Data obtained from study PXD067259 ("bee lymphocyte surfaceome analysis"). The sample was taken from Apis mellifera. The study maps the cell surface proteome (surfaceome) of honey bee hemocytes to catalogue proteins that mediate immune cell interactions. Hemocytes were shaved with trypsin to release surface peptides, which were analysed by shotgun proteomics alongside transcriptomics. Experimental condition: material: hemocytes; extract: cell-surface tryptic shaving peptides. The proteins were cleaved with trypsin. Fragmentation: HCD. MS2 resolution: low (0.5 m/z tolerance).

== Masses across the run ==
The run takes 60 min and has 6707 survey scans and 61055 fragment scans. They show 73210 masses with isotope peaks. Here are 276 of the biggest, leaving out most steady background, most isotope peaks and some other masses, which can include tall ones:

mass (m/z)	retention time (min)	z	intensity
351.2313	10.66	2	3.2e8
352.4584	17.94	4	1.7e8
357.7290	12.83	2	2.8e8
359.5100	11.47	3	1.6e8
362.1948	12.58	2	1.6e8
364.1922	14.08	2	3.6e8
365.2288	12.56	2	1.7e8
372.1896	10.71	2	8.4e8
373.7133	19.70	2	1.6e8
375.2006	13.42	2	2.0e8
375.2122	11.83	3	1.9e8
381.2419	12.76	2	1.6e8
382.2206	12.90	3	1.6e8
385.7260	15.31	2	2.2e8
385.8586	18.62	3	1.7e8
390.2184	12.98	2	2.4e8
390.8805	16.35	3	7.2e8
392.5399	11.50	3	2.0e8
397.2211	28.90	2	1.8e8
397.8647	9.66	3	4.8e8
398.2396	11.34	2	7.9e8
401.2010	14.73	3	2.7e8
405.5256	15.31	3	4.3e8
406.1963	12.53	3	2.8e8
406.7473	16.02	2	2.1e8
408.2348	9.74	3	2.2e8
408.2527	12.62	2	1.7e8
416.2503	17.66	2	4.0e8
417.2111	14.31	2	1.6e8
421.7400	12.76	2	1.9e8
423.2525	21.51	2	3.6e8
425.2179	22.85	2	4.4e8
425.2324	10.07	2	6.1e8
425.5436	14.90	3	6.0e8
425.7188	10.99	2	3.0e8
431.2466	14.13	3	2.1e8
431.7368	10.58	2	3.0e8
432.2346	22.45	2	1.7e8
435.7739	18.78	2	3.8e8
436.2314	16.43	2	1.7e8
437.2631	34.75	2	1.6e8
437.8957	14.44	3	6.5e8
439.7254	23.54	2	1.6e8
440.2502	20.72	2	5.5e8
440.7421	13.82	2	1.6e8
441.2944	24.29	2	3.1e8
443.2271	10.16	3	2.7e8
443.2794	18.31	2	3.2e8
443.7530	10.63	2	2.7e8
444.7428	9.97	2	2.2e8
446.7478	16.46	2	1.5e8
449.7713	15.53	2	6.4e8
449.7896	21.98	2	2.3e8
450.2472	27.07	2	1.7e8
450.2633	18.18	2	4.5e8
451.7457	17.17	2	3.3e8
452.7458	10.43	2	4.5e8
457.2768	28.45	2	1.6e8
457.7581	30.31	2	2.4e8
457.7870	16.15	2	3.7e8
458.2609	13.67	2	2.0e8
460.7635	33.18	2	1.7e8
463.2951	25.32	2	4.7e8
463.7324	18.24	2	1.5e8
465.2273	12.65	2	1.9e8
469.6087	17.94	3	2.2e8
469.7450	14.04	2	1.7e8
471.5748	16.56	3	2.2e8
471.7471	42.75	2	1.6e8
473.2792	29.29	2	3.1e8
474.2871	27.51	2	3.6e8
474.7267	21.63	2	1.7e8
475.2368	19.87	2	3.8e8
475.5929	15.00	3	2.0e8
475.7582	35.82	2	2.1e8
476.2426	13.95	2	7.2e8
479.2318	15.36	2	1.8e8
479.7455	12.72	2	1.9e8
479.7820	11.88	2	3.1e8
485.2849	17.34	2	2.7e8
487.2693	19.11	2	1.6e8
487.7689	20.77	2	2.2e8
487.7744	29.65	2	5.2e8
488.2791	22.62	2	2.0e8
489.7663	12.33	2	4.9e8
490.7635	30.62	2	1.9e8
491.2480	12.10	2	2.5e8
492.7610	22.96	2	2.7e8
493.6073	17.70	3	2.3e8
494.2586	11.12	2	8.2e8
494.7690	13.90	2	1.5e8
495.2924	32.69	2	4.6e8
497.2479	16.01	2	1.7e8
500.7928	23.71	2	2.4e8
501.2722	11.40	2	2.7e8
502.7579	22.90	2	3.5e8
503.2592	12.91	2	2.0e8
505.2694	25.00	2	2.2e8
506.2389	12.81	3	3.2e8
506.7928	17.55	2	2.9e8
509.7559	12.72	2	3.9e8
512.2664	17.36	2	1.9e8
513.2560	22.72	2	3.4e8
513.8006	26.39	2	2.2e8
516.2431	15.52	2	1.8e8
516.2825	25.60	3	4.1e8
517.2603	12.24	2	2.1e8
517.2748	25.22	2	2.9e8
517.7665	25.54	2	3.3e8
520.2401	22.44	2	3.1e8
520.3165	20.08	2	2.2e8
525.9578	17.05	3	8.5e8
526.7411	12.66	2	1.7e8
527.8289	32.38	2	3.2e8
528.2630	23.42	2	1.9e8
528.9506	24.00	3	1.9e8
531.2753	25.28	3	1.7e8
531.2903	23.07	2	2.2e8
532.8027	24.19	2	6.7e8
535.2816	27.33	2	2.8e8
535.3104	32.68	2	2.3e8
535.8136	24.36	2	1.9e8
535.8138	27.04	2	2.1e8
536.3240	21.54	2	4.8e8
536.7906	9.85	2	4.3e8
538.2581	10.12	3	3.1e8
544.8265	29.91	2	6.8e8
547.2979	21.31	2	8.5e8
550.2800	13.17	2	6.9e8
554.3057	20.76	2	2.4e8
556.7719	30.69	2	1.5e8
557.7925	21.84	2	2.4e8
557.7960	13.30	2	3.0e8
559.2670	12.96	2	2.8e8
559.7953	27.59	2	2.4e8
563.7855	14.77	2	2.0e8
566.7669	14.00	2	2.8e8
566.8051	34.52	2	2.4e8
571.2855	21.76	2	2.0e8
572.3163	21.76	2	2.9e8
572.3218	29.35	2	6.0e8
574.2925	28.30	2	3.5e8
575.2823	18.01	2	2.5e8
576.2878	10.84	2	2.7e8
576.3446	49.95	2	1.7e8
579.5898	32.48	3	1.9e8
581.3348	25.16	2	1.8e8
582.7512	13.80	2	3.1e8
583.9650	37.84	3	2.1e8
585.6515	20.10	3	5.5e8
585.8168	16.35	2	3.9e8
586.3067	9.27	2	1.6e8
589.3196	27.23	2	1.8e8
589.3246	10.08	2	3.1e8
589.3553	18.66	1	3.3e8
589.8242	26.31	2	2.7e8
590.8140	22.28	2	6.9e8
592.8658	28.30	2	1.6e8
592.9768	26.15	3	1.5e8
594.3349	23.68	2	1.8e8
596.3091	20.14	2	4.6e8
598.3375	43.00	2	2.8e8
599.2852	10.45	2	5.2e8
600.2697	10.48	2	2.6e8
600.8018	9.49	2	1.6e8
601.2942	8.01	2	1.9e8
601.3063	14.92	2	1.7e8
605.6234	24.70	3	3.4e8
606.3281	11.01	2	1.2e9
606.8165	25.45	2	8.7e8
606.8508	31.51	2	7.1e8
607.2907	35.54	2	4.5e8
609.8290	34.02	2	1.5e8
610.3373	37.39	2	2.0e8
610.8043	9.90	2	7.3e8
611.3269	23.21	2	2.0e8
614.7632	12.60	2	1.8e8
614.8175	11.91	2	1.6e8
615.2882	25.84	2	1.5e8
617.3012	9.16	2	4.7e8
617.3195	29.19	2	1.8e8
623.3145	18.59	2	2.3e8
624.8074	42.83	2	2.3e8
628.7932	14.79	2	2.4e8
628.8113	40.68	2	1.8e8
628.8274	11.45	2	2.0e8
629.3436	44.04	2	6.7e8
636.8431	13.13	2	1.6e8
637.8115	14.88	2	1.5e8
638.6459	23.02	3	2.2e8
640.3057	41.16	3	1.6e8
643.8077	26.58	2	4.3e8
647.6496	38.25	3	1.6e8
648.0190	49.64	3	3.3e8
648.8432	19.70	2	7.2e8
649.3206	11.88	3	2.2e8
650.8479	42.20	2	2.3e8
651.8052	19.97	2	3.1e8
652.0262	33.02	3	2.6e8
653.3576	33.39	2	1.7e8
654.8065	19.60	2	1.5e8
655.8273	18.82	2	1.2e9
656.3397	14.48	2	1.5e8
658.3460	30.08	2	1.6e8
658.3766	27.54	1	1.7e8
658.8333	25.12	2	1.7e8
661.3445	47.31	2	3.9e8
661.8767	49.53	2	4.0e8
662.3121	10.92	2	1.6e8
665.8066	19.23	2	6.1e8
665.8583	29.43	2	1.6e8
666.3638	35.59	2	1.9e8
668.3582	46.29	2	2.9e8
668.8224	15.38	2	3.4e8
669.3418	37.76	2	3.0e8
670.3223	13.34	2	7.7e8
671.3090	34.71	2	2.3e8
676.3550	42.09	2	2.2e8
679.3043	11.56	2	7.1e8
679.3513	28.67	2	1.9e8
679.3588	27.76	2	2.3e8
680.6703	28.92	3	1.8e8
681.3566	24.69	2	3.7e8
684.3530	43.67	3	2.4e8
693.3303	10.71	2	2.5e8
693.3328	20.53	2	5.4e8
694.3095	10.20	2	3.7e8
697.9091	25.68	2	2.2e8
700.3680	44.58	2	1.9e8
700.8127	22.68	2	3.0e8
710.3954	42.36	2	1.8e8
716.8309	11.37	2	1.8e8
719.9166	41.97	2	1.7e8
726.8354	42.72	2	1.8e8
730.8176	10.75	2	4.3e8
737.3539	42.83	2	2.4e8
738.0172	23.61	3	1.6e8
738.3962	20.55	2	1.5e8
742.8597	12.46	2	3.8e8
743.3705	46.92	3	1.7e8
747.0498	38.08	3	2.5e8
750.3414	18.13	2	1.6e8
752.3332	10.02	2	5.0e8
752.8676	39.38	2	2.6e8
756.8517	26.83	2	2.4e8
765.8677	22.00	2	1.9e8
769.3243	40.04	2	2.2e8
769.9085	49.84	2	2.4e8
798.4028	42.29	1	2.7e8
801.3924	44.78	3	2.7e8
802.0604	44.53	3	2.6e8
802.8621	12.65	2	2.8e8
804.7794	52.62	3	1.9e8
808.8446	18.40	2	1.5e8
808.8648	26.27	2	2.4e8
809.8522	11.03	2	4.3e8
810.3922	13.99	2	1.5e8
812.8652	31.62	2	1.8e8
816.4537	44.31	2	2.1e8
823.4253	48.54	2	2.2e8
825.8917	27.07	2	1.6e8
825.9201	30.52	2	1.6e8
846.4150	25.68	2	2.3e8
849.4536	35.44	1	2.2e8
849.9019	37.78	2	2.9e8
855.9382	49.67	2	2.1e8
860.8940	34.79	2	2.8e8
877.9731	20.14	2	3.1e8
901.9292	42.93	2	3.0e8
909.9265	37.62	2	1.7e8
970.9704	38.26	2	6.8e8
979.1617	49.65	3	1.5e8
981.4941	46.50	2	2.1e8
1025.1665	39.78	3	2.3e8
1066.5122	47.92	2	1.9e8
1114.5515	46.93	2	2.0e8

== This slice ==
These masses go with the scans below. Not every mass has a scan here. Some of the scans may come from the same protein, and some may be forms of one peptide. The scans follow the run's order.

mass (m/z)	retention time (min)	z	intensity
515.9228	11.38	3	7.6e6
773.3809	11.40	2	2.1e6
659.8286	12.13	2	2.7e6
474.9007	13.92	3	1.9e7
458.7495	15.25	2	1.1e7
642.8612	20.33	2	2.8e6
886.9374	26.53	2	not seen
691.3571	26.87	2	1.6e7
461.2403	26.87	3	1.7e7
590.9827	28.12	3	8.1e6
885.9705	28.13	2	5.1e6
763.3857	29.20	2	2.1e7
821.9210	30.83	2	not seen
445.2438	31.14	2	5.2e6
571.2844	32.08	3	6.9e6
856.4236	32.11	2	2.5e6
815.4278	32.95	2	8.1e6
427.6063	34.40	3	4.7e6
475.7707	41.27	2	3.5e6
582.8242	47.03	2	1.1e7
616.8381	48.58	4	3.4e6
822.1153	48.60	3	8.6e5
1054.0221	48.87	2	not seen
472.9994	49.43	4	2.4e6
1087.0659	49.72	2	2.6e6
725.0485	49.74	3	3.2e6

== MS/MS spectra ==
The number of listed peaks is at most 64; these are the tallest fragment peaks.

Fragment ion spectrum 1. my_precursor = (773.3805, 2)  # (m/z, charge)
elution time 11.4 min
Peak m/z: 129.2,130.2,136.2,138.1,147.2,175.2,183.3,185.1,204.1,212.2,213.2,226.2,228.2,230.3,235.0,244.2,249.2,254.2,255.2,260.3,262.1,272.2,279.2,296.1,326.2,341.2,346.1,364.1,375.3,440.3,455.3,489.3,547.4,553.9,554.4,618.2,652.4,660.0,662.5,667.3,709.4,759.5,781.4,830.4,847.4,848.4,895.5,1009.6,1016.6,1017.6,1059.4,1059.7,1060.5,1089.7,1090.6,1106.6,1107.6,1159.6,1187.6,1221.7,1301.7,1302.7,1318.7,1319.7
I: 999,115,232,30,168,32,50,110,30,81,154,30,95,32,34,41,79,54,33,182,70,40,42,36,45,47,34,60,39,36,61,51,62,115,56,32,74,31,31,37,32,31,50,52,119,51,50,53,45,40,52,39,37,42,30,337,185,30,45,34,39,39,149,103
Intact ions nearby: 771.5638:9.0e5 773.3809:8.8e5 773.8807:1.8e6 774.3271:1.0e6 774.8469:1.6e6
Explained peaks:
m/z 147.2: y1
m/z 260.3: y2
m/z 375.3: y3
m/z 489.3: y4
m/z 652.4: y5
m/z 781.4: y6
m/z 895.5: y7
m/z 1009.6: y8
m/z 1106.6: y9
m/z 553.9: y9++
m/z 1221.7: y10
m/z 1318.7: y11
m/z 660.0: y11++
m/z 228.2: b2
m/z 440.3: b4
m/z 129.2: y1-H2O
m/z 1301.7: y11-NH3
m/z 136.2: imm. Y
m/z 1107.6: y9 iso1
m/z 1302.7: y11-NH3 iso1
m/z 1319.7: y11 iso1
Ranking:
- VKPDPNNEYNDIK: 0.99
From: Uncharacterized protein LOC100576945 (LOC100576945, A0A7M7LK80)

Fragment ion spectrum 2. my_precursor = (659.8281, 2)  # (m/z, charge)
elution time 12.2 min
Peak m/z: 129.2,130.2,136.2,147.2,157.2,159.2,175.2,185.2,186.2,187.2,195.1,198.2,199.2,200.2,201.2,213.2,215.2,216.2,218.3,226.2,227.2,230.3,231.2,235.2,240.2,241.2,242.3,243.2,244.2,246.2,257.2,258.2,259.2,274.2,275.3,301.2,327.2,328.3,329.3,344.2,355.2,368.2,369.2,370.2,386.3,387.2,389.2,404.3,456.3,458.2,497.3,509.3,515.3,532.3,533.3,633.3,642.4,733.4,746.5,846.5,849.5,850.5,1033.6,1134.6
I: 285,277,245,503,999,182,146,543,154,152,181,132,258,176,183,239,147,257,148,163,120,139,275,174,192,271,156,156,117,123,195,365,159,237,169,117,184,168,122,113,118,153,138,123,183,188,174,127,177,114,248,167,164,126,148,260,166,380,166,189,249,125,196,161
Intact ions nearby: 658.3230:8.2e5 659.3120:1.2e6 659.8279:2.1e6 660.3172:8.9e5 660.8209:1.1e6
Explained peaks:
m/z 147.2: y1
m/z 404.3: y3
m/z 532.3: y4
m/z 633.3: y5
m/z 746.5: y6
m/z 1033.6: y9
m/z 1134.6: y10
m/z 185.2: b2
m/z 458.2: b5
m/z 129.2: y1-H2O
m/z 257.2: y2-H2O
m/z 386.3: y3-H2O
m/z 387.2: y3-NH3
m/z 515.3: y4-NH3
m/z 157.2: a2
m/z 258.2: a3
Ranking:
- ALTGDDLTQEQK: 0.99
From: Condensin complex subunit 1 (LOC412035, A0A7M7MPG7)

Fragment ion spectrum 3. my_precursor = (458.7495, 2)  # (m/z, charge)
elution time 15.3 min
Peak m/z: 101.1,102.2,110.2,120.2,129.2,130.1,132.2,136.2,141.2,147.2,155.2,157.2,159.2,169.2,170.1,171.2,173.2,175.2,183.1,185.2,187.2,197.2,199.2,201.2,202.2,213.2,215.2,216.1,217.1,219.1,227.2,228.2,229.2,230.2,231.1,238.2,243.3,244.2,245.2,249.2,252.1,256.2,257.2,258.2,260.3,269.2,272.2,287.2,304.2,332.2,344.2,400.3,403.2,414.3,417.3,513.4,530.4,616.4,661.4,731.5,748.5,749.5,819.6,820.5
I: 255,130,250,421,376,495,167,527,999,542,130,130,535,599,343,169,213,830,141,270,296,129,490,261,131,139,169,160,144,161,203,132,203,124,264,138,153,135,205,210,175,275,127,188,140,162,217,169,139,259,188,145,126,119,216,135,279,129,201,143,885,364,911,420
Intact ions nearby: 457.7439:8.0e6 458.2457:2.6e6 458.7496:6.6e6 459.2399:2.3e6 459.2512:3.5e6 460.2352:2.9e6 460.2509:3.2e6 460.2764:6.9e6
Explained peaks:
m/z 175.2: y1
m/z 304.2: y2
m/z 417.3: y3
m/z 530.4: y4
m/z 661.4: y5
m/z 748.5: y6
m/z 819.6: y7
m/z 169.2: b2
m/z 256.2: b3
m/z 157.2: y1-H2O
m/z 287.2: y2-NH3
m/z 400.3: y3-NH3
m/z 513.4: y4-NH3
m/z 731.5: y6-NH3
m/z 238.2: b3-H2O
m/z 141.2: a2
m/z 749.5: y6 iso1
m/z 820.5: y7 iso1
Ranking:
- PASMLIER: 0.99
From: Laminin subunit beta-2 (LOC726736, A0A7M7H5U2)

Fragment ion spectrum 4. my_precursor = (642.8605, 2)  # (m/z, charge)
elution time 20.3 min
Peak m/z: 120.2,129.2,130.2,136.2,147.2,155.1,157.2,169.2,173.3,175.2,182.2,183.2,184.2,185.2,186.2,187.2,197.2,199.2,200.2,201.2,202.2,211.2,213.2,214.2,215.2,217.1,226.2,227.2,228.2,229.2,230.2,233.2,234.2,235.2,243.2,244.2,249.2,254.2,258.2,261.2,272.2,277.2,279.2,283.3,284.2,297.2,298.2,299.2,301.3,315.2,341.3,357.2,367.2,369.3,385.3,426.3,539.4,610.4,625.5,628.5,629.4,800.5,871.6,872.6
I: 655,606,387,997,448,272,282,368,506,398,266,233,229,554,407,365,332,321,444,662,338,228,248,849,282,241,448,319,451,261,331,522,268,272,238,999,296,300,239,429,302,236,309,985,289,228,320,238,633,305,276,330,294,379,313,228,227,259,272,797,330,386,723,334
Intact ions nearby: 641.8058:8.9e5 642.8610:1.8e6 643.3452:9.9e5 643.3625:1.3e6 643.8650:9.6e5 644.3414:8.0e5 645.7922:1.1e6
Explained peaks:
m/z 147.2: y1
m/z 244.2: y2
m/z 357.2: y3
m/z 628.5: y6
m/z 800.5: y8
m/z 871.6: y9
m/z 214.2: b2
m/z 301.3: b3
m/z 226.2: y2-H2O
m/z 426.3: y4-H2O
m/z 610.4: y6-H2O
m/z 197.2: b2-NH3
m/z 539.4: b6-NH3
m/z 629.4: y6 iso1
m/z 872.6: y9 iso1
Ranking:
- VNSIAATPSSLPK: 0.99
From: Condensin complex subunit 1 (LOC412035, A0A7M7MPG7)

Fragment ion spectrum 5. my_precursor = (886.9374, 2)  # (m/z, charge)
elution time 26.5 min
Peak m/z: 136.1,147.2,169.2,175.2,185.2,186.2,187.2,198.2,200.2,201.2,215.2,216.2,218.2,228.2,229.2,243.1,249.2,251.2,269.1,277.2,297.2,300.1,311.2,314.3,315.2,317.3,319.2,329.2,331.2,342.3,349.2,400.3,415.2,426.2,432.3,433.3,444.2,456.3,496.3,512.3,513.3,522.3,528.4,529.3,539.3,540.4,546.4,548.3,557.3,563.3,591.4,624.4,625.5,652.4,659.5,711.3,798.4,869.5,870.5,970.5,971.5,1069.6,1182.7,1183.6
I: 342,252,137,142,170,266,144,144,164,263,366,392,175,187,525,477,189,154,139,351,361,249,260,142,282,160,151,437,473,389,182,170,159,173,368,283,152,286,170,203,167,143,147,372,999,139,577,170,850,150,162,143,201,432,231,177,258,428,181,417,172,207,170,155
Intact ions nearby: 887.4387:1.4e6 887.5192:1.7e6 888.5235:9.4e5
Explained peaks:
m/z 147.2: y1
m/z 218.2: y2
m/z 319.2: y3
m/z 433.3: y4
m/z 548.3: y5
m/z 711.3: y6
m/z 798.4: y7
m/z 869.5: y8
m/z 970.5: y9
m/z 1069.6: y10
m/z 1182.7: y11
m/z 243.1: b2
m/z 300.1: b3
m/z 591.4: b5
m/z 200.2: y2-H2O
m/z 201.2: y2-NH3
m/z 215.2: a2
m/z 400.3: a4
m/z 563.3: a5
m/z 136.1: imm. Y
m/z 870.5: y8 iso1
m/z 971.5: y9 iso1
m/z 1183.6: y11 iso1
Ranking:
- IEGQYLVTASYDNTAK: 0.99
From: U4/U6 small nuclear ribonucleoprotein Prp4 (409689, A0A7M7R623)

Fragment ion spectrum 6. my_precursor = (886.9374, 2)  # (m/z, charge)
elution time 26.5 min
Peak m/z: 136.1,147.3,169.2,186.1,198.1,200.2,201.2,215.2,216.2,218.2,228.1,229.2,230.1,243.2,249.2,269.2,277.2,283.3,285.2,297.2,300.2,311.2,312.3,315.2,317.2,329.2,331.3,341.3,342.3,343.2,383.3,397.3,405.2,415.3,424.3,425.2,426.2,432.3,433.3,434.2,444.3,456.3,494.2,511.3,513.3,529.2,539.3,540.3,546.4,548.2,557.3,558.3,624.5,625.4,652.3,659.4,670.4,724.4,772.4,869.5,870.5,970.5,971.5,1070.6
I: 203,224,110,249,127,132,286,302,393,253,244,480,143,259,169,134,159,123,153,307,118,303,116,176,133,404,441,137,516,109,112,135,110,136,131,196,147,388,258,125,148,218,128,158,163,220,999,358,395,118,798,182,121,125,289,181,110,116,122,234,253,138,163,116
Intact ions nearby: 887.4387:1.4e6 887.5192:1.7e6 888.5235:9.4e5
Same precursor as scan 5 and at about the same time. Shared peaks include scan 5's b2, b3, y1, y2, y4, y5, y8 and y9.
Explained peaks:
m/z 147.3: y1
m/z 218.2: y2
m/z 433.3: y4
m/z 548.2: y5
m/z 869.5: y8
m/z 970.5: y9
m/z 243.2: b2
m/z 300.2: b3
m/z 200.2: y2-H2O
m/z 201.2: y2-NH3
m/z 415.3: y4-H2O
m/z 215.2: a2
m/z 136.1: imm. Y
Ranking:
- IEGQYLVTASYDNTAK: 0.90
From: U4/U6 small nuclear ribonucleoprotein Prp4 (409689, A0A7M7R623)

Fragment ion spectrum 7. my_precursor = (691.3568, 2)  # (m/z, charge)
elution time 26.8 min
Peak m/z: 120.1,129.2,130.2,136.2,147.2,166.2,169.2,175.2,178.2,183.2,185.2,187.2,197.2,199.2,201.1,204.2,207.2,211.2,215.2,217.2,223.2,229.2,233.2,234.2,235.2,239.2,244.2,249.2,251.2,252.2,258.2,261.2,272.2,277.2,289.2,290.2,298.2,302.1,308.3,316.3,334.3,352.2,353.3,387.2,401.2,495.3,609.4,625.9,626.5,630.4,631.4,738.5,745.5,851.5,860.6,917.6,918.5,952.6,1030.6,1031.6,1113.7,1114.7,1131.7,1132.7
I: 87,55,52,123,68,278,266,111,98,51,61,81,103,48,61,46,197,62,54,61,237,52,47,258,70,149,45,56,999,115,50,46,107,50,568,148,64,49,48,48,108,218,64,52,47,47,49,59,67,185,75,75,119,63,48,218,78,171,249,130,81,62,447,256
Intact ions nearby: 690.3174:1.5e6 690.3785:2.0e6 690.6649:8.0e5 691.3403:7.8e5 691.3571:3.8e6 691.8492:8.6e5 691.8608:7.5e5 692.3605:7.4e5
Explained peaks:
m/z 175.2: y1
m/z 289.2: y2
m/z 630.4: y5
m/z 745.5: y6
m/z 860.6: y7
m/z 917.6: y8
m/z 1030.6: y9
m/z 1131.7: y10
m/z 251.2: b2
m/z 352.2: b3
m/z 272.2: y2-NH3
m/z 387.2: y3-NH3
m/z 1113.7: y10-H2O
m/z 233.2: b2-H2O
m/z 234.2: b2-NH3
m/z 334.3: b3-H2O
m/z 223.2: a2
m/z 609.4: a6
m/z 353.3: b3 iso1
m/z 631.4: y5 iso1
m/z 918.5: y8 iso1
m/z 1031.6: y9 iso1
m/z 1132.7: y10 iso1
Ranking:
- LHTLGDDLLDNR: 0.99
From: Laminin subunit beta-2 (LOC726736, A0A7M7H5U2)

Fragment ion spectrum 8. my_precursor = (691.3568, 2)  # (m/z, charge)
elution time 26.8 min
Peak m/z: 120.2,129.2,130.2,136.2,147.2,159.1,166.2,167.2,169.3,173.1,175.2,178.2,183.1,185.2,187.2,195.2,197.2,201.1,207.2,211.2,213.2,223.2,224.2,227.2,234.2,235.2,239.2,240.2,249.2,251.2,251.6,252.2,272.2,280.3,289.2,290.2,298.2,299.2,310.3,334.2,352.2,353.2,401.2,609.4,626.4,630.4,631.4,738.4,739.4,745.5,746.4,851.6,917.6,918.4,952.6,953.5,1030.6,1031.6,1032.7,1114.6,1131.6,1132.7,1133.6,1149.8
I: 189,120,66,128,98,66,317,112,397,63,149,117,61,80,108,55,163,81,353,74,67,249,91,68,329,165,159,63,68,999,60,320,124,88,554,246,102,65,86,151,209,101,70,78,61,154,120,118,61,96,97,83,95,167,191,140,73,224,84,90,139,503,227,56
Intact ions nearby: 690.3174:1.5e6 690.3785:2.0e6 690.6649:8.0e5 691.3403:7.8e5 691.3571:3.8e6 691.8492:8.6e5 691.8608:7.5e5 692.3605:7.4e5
The same precursor as scan 7 and at about the same time. The peaks in common include that scan's b3, y1, y2, y5, y6, y8, y9 and y10.
Explained peaks:
m/z 175.2: y1
m/z 289.2: y2
m/z 630.4: y5
m/z 745.5: y6
m/z 917.6: y8
m/z 1030.6: y9
m/z 1131.6: y10
m/z 251.2: b2
m/z 352.2: b3
m/z 272.2: y2-NH3
m/z 1114.6: y10-NH3
m/z 334.2: b3-H2O
m/z 223.2: a2
m/z 609.4: a6
Ranking:
- LHTLGDDLLDNR: 0.99
From: Laminin subunit beta-2 (LOC726736, A0A7M7H5U2)

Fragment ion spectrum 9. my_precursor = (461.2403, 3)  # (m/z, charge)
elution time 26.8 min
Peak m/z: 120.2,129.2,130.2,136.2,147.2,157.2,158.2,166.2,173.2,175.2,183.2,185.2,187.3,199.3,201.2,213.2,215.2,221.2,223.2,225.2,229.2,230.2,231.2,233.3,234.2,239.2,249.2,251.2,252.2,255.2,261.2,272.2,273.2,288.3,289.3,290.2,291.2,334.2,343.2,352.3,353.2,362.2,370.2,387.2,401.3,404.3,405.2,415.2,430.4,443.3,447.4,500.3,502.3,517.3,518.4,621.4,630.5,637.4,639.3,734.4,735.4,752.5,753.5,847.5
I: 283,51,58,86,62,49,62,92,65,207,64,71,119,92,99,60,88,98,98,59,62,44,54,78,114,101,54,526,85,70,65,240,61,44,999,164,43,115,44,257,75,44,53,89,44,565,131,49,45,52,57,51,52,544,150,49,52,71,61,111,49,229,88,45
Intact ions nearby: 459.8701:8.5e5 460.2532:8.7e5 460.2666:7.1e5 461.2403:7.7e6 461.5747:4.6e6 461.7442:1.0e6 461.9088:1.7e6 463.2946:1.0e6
The same neutral mass as scan 7, at another charge and at about the same time. The peaks in common include that scan's b2, b3, y1, y2 and y5.
Explained peaks:
m/z 175.2: y1
m/z 289.3: y2
m/z 404.3: y3
m/z 517.3: y4
m/z 630.5: y5
m/z 251.2: b2
m/z 352.3: b3
m/z 637.4: b6
m/z 752.5: b7
m/z 158.2: y1-NH3
m/z 272.2: y2-NH3
m/z 387.2: y3-NH3
m/z 500.3: y4-NH3
m/z 334.2: b3-H2O
m/z 447.4: b4-H2O
m/z 734.4: b7-H2O
m/z 847.5: b8-H2O
m/z 223.2: a2
m/z 353.2: b3 iso1
m/z 405.2: y3 iso1
m/z 518.4: y4 iso1
m/z 735.4: b7-H2O iso1
m/z 753.5: b7 iso1
Ranking:
- LHTLGDDLLDNR: 0.99
From: Laminin subunit beta-2 (LOC726736, A0A7M7H5U2)

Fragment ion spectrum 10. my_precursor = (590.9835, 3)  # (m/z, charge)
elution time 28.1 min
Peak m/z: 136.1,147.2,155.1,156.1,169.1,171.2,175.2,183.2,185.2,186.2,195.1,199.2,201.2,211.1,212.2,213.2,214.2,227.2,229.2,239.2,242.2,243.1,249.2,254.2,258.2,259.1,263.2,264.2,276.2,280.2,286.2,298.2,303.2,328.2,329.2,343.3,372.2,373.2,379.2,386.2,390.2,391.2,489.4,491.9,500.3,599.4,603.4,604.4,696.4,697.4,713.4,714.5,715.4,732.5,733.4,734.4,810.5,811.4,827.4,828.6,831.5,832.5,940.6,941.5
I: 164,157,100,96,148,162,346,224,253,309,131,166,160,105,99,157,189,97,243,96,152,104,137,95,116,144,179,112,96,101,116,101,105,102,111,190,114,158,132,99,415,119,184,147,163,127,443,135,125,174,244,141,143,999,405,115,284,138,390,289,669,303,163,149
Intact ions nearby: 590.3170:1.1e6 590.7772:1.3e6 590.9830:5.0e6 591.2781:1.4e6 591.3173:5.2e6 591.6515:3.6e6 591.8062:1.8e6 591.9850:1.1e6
Explained peaks:
m/z 175.2: y1
m/z 303.2: y2
m/z 390.2: y3
m/z 489.4: y4
m/z 603.4: y5
m/z 732.5: y6
m/z 831.5: y7
m/z 242.2: b2
m/z 186.2: b3++
m/z 500.3: b4
m/z 599.4: b5
m/z 713.4: b6
m/z 827.4: b7
m/z 940.6: b8
m/z 286.2: y2-NH3
m/z 373.2: y3-NH3
m/z 715.4: y6-NH3
m/z 696.4: b6-NH3
m/z 214.2: a2
m/z 343.3: a3
m/z 391.2: y3 iso1
m/z 604.4: y5 iso1
m/z 714.5: b6 iso1
m/z 733.4: y6 iso1
m/z 832.5: y7 iso1
Ranking:
- KLEEVNNLVENVSQR: 0.99
From: Laminin subunit beta-2 (LOC726736, A0A7M7H5U2)

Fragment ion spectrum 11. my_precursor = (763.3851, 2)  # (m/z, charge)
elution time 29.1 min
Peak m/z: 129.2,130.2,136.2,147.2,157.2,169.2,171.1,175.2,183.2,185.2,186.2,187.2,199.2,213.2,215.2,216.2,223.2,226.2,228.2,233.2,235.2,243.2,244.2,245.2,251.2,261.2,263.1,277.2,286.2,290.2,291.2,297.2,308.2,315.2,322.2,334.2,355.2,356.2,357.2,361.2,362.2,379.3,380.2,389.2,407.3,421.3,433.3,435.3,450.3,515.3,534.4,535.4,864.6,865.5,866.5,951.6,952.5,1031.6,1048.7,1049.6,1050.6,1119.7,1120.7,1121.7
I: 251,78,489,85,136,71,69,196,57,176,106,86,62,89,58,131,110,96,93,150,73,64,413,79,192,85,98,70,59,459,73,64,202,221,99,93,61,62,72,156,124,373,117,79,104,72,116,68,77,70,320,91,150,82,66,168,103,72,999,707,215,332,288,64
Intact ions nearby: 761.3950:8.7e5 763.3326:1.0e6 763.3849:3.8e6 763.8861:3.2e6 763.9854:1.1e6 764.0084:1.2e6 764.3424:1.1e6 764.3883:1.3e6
Explained peaks:
m/z 175.2: y1
m/z 322.2: y2
m/z 435.3: y3
m/z 534.4: y4
m/z 864.6: y8
m/z 951.6: y9
m/z 1048.7: y10
m/z 1119.7: y11
m/z 251.2: b2
m/z 308.2: b3
m/z 407.3: b4
m/z 157.2: y1-H2O
m/z 1031.6: y10-NH3
m/z 233.2: b2-H2O
m/z 290.2: b3-H2O
m/z 389.2: b4-H2O
m/z 223.2: a2
m/z 379.3: a4
m/z 450.3: a5
m/z 535.4: y4 iso1
m/z 865.5: y8 iso1
m/z 952.5: y9 iso1
m/z 1049.6: y10 iso1
m/z 1120.7: y11 iso1
Ranking:
- YSGVAPSTGGDVIFR: 0.99
From: Laminin subunit beta-2 (LOC726736, A0A7M7H5U2)

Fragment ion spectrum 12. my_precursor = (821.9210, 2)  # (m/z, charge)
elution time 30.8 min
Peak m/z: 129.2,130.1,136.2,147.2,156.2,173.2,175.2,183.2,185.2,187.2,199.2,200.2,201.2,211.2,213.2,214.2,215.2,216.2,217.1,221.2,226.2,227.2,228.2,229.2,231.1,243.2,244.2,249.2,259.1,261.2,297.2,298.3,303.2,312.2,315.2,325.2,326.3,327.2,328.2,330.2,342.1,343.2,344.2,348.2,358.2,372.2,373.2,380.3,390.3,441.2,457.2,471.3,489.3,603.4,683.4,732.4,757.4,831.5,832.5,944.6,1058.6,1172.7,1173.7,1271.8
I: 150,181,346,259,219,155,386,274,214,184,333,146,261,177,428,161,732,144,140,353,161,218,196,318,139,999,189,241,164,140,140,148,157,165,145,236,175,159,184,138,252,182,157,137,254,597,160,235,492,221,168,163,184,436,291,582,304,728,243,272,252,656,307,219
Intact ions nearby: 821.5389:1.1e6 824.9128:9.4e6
Against scan 10, this peptide measures about 128.10 Da lighter. The peaks in common include scan 10's y1, y2, y3, y4, y5, y6 and y7. Shifted by that mass: that scan's b4 to 372.2 (b3 here), b5 to 471.3 (b4 here).
Explained peaks:
m/z 175.2: y1
m/z 303.2: y2
m/z 390.3: y3
m/z 489.3: y4
m/z 603.4: y5
m/z 732.4: y6
m/z 831.5: y7
m/z 944.6: y8
m/z 1058.6: y9
m/z 1172.7: y10
m/z 1271.8: y11
m/z 243.2: b2
m/z 372.2: b3
m/z 471.3: b4
m/z 215.2: a2
m/z 832.5: y7 iso1
m/z 1173.7: y10 iso1
Ranking:
- LEEVNNLVENVSQR: 0.99
From: Laminin subunit beta-2 (LOC726736, A0A7M7H5U2)

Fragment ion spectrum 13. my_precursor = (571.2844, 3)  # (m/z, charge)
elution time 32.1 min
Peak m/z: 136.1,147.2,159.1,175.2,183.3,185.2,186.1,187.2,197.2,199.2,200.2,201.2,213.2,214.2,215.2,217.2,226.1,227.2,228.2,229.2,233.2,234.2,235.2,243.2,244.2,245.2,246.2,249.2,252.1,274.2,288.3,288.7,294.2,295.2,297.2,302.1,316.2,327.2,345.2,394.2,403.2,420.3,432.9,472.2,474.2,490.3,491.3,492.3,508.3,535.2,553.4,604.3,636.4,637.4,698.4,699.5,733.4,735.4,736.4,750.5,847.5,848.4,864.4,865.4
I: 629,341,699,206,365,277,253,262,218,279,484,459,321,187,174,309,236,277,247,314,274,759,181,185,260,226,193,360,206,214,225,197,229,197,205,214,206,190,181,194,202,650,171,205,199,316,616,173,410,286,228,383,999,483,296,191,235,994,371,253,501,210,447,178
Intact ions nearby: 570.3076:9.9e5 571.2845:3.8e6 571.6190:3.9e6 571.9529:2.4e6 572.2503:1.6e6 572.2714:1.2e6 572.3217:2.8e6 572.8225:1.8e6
Explained peaks:
m/z 147.2: y1
m/z 234.2: y2
m/z 420.3: y3
m/z 535.2: y4
m/z 636.4: y5
m/z 735.4: y6
m/z 394.2: b3
m/z 508.3: b4
m/z 750.5: b6
m/z 864.4: b7
m/z 432.9: b7++
m/z 490.3: b4-H2O
m/z 491.3: b4-NH3
m/z 733.4: b6-NH3
m/z 229.2: a2
m/z 159.1: imm. W
m/z 492.3: b4-NH3 iso1
m/z 637.4: y5 iso1
m/z 736.4: y6 iso1
m/z 865.4: b7 iso1
Ranking:
- QQHNIENIVTDWSK: 0.99
From: Laminin subunit beta-2 (LOC726736, A0A7M7H5U2)

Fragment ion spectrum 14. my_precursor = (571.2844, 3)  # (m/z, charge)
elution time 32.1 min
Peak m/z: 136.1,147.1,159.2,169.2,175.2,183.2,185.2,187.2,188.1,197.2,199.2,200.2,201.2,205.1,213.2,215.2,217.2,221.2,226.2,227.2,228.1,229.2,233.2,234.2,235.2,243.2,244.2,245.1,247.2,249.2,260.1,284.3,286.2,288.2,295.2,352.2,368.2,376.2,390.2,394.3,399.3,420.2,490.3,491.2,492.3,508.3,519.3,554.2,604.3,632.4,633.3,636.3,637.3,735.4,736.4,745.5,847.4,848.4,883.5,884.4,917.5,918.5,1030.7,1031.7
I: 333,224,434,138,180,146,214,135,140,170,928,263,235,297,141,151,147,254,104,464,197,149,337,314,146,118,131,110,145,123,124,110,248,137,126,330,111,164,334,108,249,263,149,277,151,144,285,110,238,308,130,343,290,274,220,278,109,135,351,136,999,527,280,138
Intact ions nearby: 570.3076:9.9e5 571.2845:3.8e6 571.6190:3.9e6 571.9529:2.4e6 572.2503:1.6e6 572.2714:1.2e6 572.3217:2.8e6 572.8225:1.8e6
Same precursor as scan 13 and at about the same time. Shared peaks include that scan's b3, b4, y1, y3, y5 and y6.
Explained peaks:
m/z 147.1: y1
m/z 420.2: y3
m/z 636.3: y5
m/z 735.4: y6
m/z 848.4: y7
m/z 394.3: b3
m/z 508.3: b4
m/z 217.2: y2-NH3
m/z 490.3: b4-H2O
m/z 491.2: b4-NH3
m/z 604.3: b5-NH3
m/z 159.2: imm. W
Ranking:
- QQHNIENIVTDWSK: 0.99
From: Laminin subunit beta-2 (LOC726736, A0A7M7H5U2)

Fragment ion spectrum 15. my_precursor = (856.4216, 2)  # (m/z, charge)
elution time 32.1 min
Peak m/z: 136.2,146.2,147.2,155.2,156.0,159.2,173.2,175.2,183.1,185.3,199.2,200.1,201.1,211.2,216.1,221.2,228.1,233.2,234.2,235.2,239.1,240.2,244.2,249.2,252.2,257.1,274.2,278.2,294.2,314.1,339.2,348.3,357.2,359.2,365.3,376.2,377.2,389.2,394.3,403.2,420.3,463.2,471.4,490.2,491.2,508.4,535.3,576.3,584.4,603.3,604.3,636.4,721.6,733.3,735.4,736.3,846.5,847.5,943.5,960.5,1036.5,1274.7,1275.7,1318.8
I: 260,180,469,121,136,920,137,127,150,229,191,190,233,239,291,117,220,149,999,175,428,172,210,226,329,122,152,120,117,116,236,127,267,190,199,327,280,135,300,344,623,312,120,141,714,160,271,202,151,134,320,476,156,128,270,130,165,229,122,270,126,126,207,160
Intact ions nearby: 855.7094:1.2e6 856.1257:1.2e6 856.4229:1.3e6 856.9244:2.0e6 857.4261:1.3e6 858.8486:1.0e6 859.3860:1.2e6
Same neutral mass as scan 13, in a different charge state and at about the same time. Recurring here: that scan's b3, b4, y1, y2, y3, y4, y5 and y6.
Explained peaks:
m/z 147.2: y1
m/z 234.2: y2
m/z 420.3: y3
m/z 535.3: y4
m/z 636.4: y5
m/z 735.4: y6
m/z 1318.8: y11
m/z 257.1: b2
m/z 394.3: b3
m/z 508.4: b4
m/z 403.2: y3-NH3
m/z 239.1: b2-H2O
m/z 376.2: b3-H2O
m/z 490.2: b4-H2O
m/z 491.2: b4-NH3
m/z 604.3: b5-NH3
m/z 733.3: b6-NH3
m/z 846.5: b7-H2O
m/z 960.5: b8-NH3
m/z 1274.7: b11-H2O
m/z 1275.7: b11-NH3
m/z 159.2: imm. W
m/z 736.3: y6 iso1
Ranking:
- QQHNIENIVTDWSK: 0.99
From: Laminin subunit beta-2 (LOC726736, A0A7M7H5U2)

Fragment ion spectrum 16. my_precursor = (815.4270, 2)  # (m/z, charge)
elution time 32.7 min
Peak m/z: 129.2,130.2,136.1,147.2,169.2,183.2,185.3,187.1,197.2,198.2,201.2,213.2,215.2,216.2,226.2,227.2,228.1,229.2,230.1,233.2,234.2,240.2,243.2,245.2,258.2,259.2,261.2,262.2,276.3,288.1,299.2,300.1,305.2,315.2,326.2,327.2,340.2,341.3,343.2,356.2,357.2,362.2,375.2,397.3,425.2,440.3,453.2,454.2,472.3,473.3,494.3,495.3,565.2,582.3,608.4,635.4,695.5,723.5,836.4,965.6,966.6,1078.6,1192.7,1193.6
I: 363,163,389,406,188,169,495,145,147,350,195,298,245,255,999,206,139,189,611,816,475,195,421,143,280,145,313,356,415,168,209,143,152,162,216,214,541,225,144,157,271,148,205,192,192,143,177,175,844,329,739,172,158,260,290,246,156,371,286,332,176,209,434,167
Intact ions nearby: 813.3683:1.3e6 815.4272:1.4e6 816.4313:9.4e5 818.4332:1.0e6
Explained peaks:
m/z 147.2: y1
m/z 397.3: y3
m/z 494.3: y4
m/z 608.4: y5
m/z 723.5: y6
m/z 836.4: y7
m/z 965.6: y8
m/z 1078.6: y9
m/z 1192.7: y10
m/z 213.2: b2
m/z 129.2: y1-H2O
m/z 216.2: y2-H2O
m/z 185.3: a2
m/z 136.1: imm. Y
m/z 495.3: y4 iso1
m/z 966.6: y8 iso1
m/z 1193.6: y10 iso1
Ranking:
- VLPQNLEIDNPYSK: 0.99
From: Laminin subunit beta-2 (LOC726736, A0A7M7H5U2)

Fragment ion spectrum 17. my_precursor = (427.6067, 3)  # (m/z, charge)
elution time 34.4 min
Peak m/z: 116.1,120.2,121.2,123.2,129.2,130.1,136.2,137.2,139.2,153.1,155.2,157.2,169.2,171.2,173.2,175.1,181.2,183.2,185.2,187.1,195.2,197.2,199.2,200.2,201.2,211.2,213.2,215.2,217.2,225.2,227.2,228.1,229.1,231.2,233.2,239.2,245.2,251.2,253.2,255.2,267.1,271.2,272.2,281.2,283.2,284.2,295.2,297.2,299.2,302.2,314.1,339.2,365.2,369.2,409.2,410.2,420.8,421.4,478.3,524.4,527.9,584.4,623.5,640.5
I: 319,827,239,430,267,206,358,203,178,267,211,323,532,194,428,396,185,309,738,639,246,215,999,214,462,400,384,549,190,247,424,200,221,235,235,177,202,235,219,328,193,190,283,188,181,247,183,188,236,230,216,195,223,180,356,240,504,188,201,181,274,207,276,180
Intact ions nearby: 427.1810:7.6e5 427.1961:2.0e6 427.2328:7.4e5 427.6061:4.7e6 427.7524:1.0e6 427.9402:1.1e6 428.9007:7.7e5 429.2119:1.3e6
Explained peaks:
m/z 175.1: y1
m/z 272.2: y2
m/z 640.5: y5
m/z 420.8: y7++
m/z 478.3: y8++
m/z 527.9: y9++
m/z 584.4: y10++
m/z 227.2: b2
m/z 157.2: y1-H2O
m/z 199.2: a2
Ranking:
- ILVDSIVLRPR: 0.99
From: Laminin subunit beta-2 (LOC726736, A0A7M7H5U2)

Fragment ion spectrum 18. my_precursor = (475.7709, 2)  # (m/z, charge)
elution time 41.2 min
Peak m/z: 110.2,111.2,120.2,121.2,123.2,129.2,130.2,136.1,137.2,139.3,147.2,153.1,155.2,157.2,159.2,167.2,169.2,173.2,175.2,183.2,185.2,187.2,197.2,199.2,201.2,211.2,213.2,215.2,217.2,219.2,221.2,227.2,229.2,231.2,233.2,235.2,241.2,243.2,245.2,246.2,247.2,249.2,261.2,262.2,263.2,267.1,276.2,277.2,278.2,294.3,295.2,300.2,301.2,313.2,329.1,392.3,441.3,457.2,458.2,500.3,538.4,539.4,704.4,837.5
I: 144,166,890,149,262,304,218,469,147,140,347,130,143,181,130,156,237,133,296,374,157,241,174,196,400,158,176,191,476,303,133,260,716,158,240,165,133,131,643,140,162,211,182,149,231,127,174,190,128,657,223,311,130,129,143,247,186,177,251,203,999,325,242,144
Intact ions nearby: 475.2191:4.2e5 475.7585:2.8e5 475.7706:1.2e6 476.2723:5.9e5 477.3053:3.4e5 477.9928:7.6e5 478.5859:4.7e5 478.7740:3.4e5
Explained peaks:
m/z 147.2: y1
m/z 294.3: y2
m/z 441.3: y3
m/z 538.4: y4
m/z 837.5: y7
m/z 229.2: b2
m/z 300.2: b3
m/z 129.2: y1-H2O
m/z 276.2: y2-H2O
m/z 277.2: y2-NH3
m/z 211.2: b2-H2O
m/z 201.2: a2
m/z 120.2: imm. F
m/z 539.4: y4 iso1
Ranking:
- IDAIPFFK: 0.99
From: Laminin subunit beta-2 (LOC726736, A0A7M7H5U2)

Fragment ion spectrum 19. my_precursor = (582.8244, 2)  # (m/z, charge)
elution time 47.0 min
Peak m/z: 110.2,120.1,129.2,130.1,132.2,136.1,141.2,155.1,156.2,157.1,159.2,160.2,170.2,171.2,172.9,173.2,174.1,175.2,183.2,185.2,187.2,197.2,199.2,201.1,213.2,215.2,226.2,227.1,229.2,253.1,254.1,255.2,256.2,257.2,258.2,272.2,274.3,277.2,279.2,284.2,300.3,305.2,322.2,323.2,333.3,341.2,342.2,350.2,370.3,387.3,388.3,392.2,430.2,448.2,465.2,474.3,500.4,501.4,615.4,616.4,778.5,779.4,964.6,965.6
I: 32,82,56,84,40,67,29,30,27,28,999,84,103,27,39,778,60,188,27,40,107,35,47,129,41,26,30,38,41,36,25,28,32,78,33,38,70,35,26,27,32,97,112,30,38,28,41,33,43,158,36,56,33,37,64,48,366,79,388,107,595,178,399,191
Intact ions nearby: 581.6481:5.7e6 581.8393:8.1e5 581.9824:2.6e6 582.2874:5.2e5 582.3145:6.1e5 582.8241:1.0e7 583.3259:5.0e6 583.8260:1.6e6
Explained peaks:
m/z 175.2: y1
m/z 274.3: y2
m/z 500.4: y4
m/z 615.4: y5
m/z 778.5: y6
m/z 964.6: y7
m/z 201.1: b2
m/z 157.1: y1-H2O
m/z 256.2: y2-H2O
m/z 257.2: y2-NH3
m/z 183.2: b2-H2O
m/z 173.2: a2
m/z 387.3: b3 or y3
m/z 136.1: imm. Y
m/z 159.2: imm. W
m/z 501.4: y4 iso1
m/z 616.4: y5 iso1
m/z 779.4: y6 iso1
m/z 965.6: y7 iso1
Ranking:
- SLWYDIIVR: 0.99
From: Laminin subunit beta-2 (LOC726736, A0A7M7H5U2)

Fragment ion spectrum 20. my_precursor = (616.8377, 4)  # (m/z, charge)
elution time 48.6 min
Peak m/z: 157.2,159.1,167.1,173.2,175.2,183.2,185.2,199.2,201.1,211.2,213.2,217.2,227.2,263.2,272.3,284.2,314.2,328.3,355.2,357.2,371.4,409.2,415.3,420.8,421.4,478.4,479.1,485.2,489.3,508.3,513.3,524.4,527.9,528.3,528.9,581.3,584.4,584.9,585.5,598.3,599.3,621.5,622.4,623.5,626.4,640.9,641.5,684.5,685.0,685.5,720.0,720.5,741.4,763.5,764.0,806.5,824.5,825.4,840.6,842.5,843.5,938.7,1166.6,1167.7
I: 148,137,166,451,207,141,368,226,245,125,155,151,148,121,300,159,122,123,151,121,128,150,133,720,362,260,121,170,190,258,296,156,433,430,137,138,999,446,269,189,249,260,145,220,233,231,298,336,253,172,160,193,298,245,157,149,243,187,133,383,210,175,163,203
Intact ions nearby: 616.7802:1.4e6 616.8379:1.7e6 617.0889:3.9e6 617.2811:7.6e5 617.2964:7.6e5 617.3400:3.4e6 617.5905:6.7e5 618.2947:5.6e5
Compared with scan 17, this peptide measures about 1183.52 Da heavier. The peaks in common include scan 17's y1, y2, y7++, y8++ and y9++.
Explained peaks:
m/z 175.2: y1
m/z 272.3: y2
m/z 840.6: y7
m/z 420.8: y7++
m/z 478.4: y8++
m/z 527.9: y9++
m/z 1167.7: y10
m/z 684.5: y12++
m/z 720.0: y13++
m/z 763.5: y14++
m/z 513.3: b4
m/z 626.4: b5
m/z 741.4: b6
m/z 371.4: b6++
m/z 842.5: b7
m/z 157.2: y1-H2O
m/z 524.4: y4-NH3
m/z 623.5: y5-NH3
m/z 938.7: y8-NH3
m/z 824.5: b7-H2O
m/z 1166.6: b11-H2O
m/z 843.5: b7 iso1
Ranking:
- FNNHIDTPSASILVDSIVLRPR: 0.99
From: Laminin subunit beta-2 (LOC726736, A0A7M7H5U2)

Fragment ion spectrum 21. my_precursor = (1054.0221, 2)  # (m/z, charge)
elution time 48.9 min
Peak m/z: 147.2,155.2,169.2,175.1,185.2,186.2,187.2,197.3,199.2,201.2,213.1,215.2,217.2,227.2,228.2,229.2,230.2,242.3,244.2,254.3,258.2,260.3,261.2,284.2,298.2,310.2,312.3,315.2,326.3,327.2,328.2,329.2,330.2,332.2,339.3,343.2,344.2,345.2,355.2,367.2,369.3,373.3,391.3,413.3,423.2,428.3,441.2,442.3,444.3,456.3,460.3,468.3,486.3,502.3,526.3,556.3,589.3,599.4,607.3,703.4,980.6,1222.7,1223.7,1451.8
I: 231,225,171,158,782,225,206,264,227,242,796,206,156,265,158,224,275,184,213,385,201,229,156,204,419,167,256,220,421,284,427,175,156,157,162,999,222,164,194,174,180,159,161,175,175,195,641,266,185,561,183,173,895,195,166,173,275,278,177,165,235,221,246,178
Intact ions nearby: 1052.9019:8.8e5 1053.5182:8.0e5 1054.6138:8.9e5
Explained peaks:
m/z 147.2: y1
m/z 260.3: y2
m/z 373.3: y3
m/z 502.3: y4
m/z 1222.7: y10
m/z 215.2: b2
m/z 242.3: y2-H2O
m/z 355.2: y3-H2O
m/z 197.3: b2-H2O
m/z 312.3: b3-H2O
m/z 980.6: b9-NH3
Ranking:
- LTDPDLDINESDFQEILK as its M+2 isotope: 0.90
From: Condensin complex subunit 1 (LOC412035, A0A7M7MPG7)

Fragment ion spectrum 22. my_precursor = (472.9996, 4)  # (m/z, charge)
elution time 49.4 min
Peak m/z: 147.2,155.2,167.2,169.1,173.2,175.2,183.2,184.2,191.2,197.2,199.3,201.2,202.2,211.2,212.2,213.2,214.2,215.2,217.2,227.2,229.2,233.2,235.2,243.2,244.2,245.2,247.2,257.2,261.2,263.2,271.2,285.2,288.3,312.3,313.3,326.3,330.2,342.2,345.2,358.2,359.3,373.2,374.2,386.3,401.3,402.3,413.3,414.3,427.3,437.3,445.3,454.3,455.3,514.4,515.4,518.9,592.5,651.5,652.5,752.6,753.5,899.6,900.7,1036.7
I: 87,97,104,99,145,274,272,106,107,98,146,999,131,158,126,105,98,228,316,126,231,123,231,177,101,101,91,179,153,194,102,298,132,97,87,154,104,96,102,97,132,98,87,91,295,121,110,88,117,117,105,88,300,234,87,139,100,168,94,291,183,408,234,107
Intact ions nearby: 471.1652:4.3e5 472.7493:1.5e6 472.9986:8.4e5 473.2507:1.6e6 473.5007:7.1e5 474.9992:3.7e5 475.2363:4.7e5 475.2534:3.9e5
Explained peaks:
m/z 175.2: y1
m/z 288.3: y2
m/z 401.3: y3
m/z 201.2: y3++
m/z 514.4: y4
m/z 651.5: y5
m/z 326.3: y5++
m/z 752.6: y6
m/z 899.6: y7
m/z 1036.7: y8
m/z 518.9: y8++
m/z 592.5: y9++
m/z 263.2: b2
m/z 271.2: y2-NH3
m/z 245.2: b2-H2O
m/z 358.2: b3-H2O
m/z 235.2: a2
m/z 515.4: y4 iso1
m/z 652.5: y5 iso1
m/z 753.5: y6 iso1
m/z 900.7: y7 iso1
Ranking:
- FDLEAEFHFTHIIIR as its M+1 isotope: 0.99
From: Laminin subunit beta-2 (LOC726736, A0A7M7H5U2)

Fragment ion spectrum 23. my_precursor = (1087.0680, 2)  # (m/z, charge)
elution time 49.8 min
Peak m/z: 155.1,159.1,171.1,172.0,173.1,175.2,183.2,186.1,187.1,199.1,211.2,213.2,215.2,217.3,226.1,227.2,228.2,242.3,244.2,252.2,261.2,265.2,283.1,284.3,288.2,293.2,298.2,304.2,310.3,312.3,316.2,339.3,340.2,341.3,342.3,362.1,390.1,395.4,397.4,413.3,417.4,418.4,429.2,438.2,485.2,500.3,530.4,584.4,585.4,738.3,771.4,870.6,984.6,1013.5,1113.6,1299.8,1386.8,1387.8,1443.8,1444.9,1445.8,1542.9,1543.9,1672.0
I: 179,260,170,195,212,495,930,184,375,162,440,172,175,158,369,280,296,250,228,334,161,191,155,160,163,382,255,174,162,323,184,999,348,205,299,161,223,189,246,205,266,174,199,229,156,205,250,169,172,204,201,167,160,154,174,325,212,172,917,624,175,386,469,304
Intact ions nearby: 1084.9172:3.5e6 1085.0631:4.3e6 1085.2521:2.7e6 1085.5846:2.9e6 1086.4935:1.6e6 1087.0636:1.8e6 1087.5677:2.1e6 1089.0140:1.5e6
Explained peaks:
m/z 175.2: y1
m/z 304.2: y2
m/z 417.4: y3
m/z 530.4: y4
m/z 771.4: y6
m/z 870.6: y7
m/z 984.6: y8
m/z 1113.6: y9
m/z 1299.8: y10
m/z 1386.8: y11
m/z 1443.8: y12
m/z 1542.9: y13
m/z 293.2: b2
m/z 390.1: b3
m/z 485.2: b4-H2O
m/z 265.2: a2
m/z 362.1: a3
m/z 159.1: imm. W
m/z 1387.8: y11 iso1
m/z 1444.9: y12 iso1
Ranking:
- YEPIQVGSWENVQIIIER: 0.99
From: Laminin subunit beta-2 (LOC726736, A0A7M7H5U2)

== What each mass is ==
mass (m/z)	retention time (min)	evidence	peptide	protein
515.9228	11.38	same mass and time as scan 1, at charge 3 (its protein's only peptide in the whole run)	VKPDPNNEYNDIK	Uncharacterized protein LOC100576945 (A0A7M7LK80) (rests on one peptide)
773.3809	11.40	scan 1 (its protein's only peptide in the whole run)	VKPDPNNEYNDIK	Uncharacterized protein LOC100576945 (A0A7M7LK80) (rests on one peptide)
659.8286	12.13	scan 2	ALTGDDLTQEQK	Condensin complex subunit 1 (A0A7M7MPG7)
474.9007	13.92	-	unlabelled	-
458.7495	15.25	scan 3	PASMLIER	Laminin subunit beta-2 (A0A7M7H5U2)
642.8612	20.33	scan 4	VNSIAATPSSLPK	Condensin complex subunit 1 (A0A7M7MPG7)
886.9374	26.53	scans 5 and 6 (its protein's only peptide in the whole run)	IEGQYLVTASYDNTAK	U4/U6 small nuclear ribonucleoprotein Prp4 (A0A7M7R623) (rests on one peptide)
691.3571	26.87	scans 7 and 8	LHTLGDDLLDNR	Laminin subunit beta-2 (A0A7M7H5U2)
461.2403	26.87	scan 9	LHTLGDDLLDNR	Laminin subunit beta-2 (A0A7M7H5U2)
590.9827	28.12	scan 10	KLEEVNNLVENVSQR	Laminin subunit beta-2 (A0A7M7H5U2)
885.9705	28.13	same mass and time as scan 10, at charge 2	KLEEVNNLVENVSQR	Laminin subunit beta-2 (A0A7M7H5U2)
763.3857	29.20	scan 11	YSGVAPSTGGDVIFR	Laminin subunit beta-2 (A0A7M7H5U2)
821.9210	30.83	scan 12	LEEVNNLVENVSQR	Laminin subunit beta-2 (A0A7M7H5U2)
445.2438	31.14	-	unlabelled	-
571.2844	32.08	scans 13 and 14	QQHNIENIVTDWSK	Laminin subunit beta-2 (A0A7M7H5U2)
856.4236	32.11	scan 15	QQHNIENIVTDWSK	Laminin subunit beta-2 (A0A7M7H5U2)
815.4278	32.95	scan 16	VLPQNLEIDNPYSK	Laminin subunit beta-2 (A0A7M7H5U2)
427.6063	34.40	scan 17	ILVDSIVLRPR	Laminin subunit beta-2 (A0A7M7H5U2)
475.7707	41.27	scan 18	IDAIPFFK	Laminin subunit beta-2 (A0A7M7H5U2)
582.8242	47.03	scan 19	SLWYDIIVR	Laminin subunit beta-2 (A0A7M7H5U2)
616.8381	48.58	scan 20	FNNHIDTPSASILVDSIVLRPR	Laminin subunit beta-2 (A0A7M7H5U2)
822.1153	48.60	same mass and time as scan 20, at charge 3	FNNHIDTPSASILVDSIVLRPR	Laminin subunit beta-2 (A0A7M7H5U2)
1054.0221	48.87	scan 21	LTDPDLDINESDFQEILK as its M+2 isotope	Condensin complex subunit 1 (A0A7M7MPG7)
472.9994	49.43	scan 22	FDLEAEFHFTHIIIR as its M+1 isotope	Laminin subunit beta-2 (A0A7M7H5U2)
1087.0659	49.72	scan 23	YEPIQVGSWENVQIIIER	Laminin subunit beta-2 (A0A7M7H5U2)
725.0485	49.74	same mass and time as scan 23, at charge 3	YEPIQVGSWENVQIIIER	Laminin subunit beta-2 (A0A7M7H5U2)

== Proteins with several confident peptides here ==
- Scans 2, 4 and 21: 3 peptides of Condensin complex subunit 1 (LOC412035, A0A7M7MPG7). These scans cover residues 354-365, 1179-1196 and 1397-1409 of its 1434 residues.
- Scans 3, 7, 8, 9, 10, 11, 12, 13, 14, 15, 16, 17, 18, 19, 20, 22 and 23: 13 peptides of Laminin subunit beta-2 (LOC726736, A0A7M7H5U2). These scans cover residues 128-141, 157-171, 177-184, 226-254, 272-283, 638-664, 718-747 and 1286-1300 of its 1801 residues.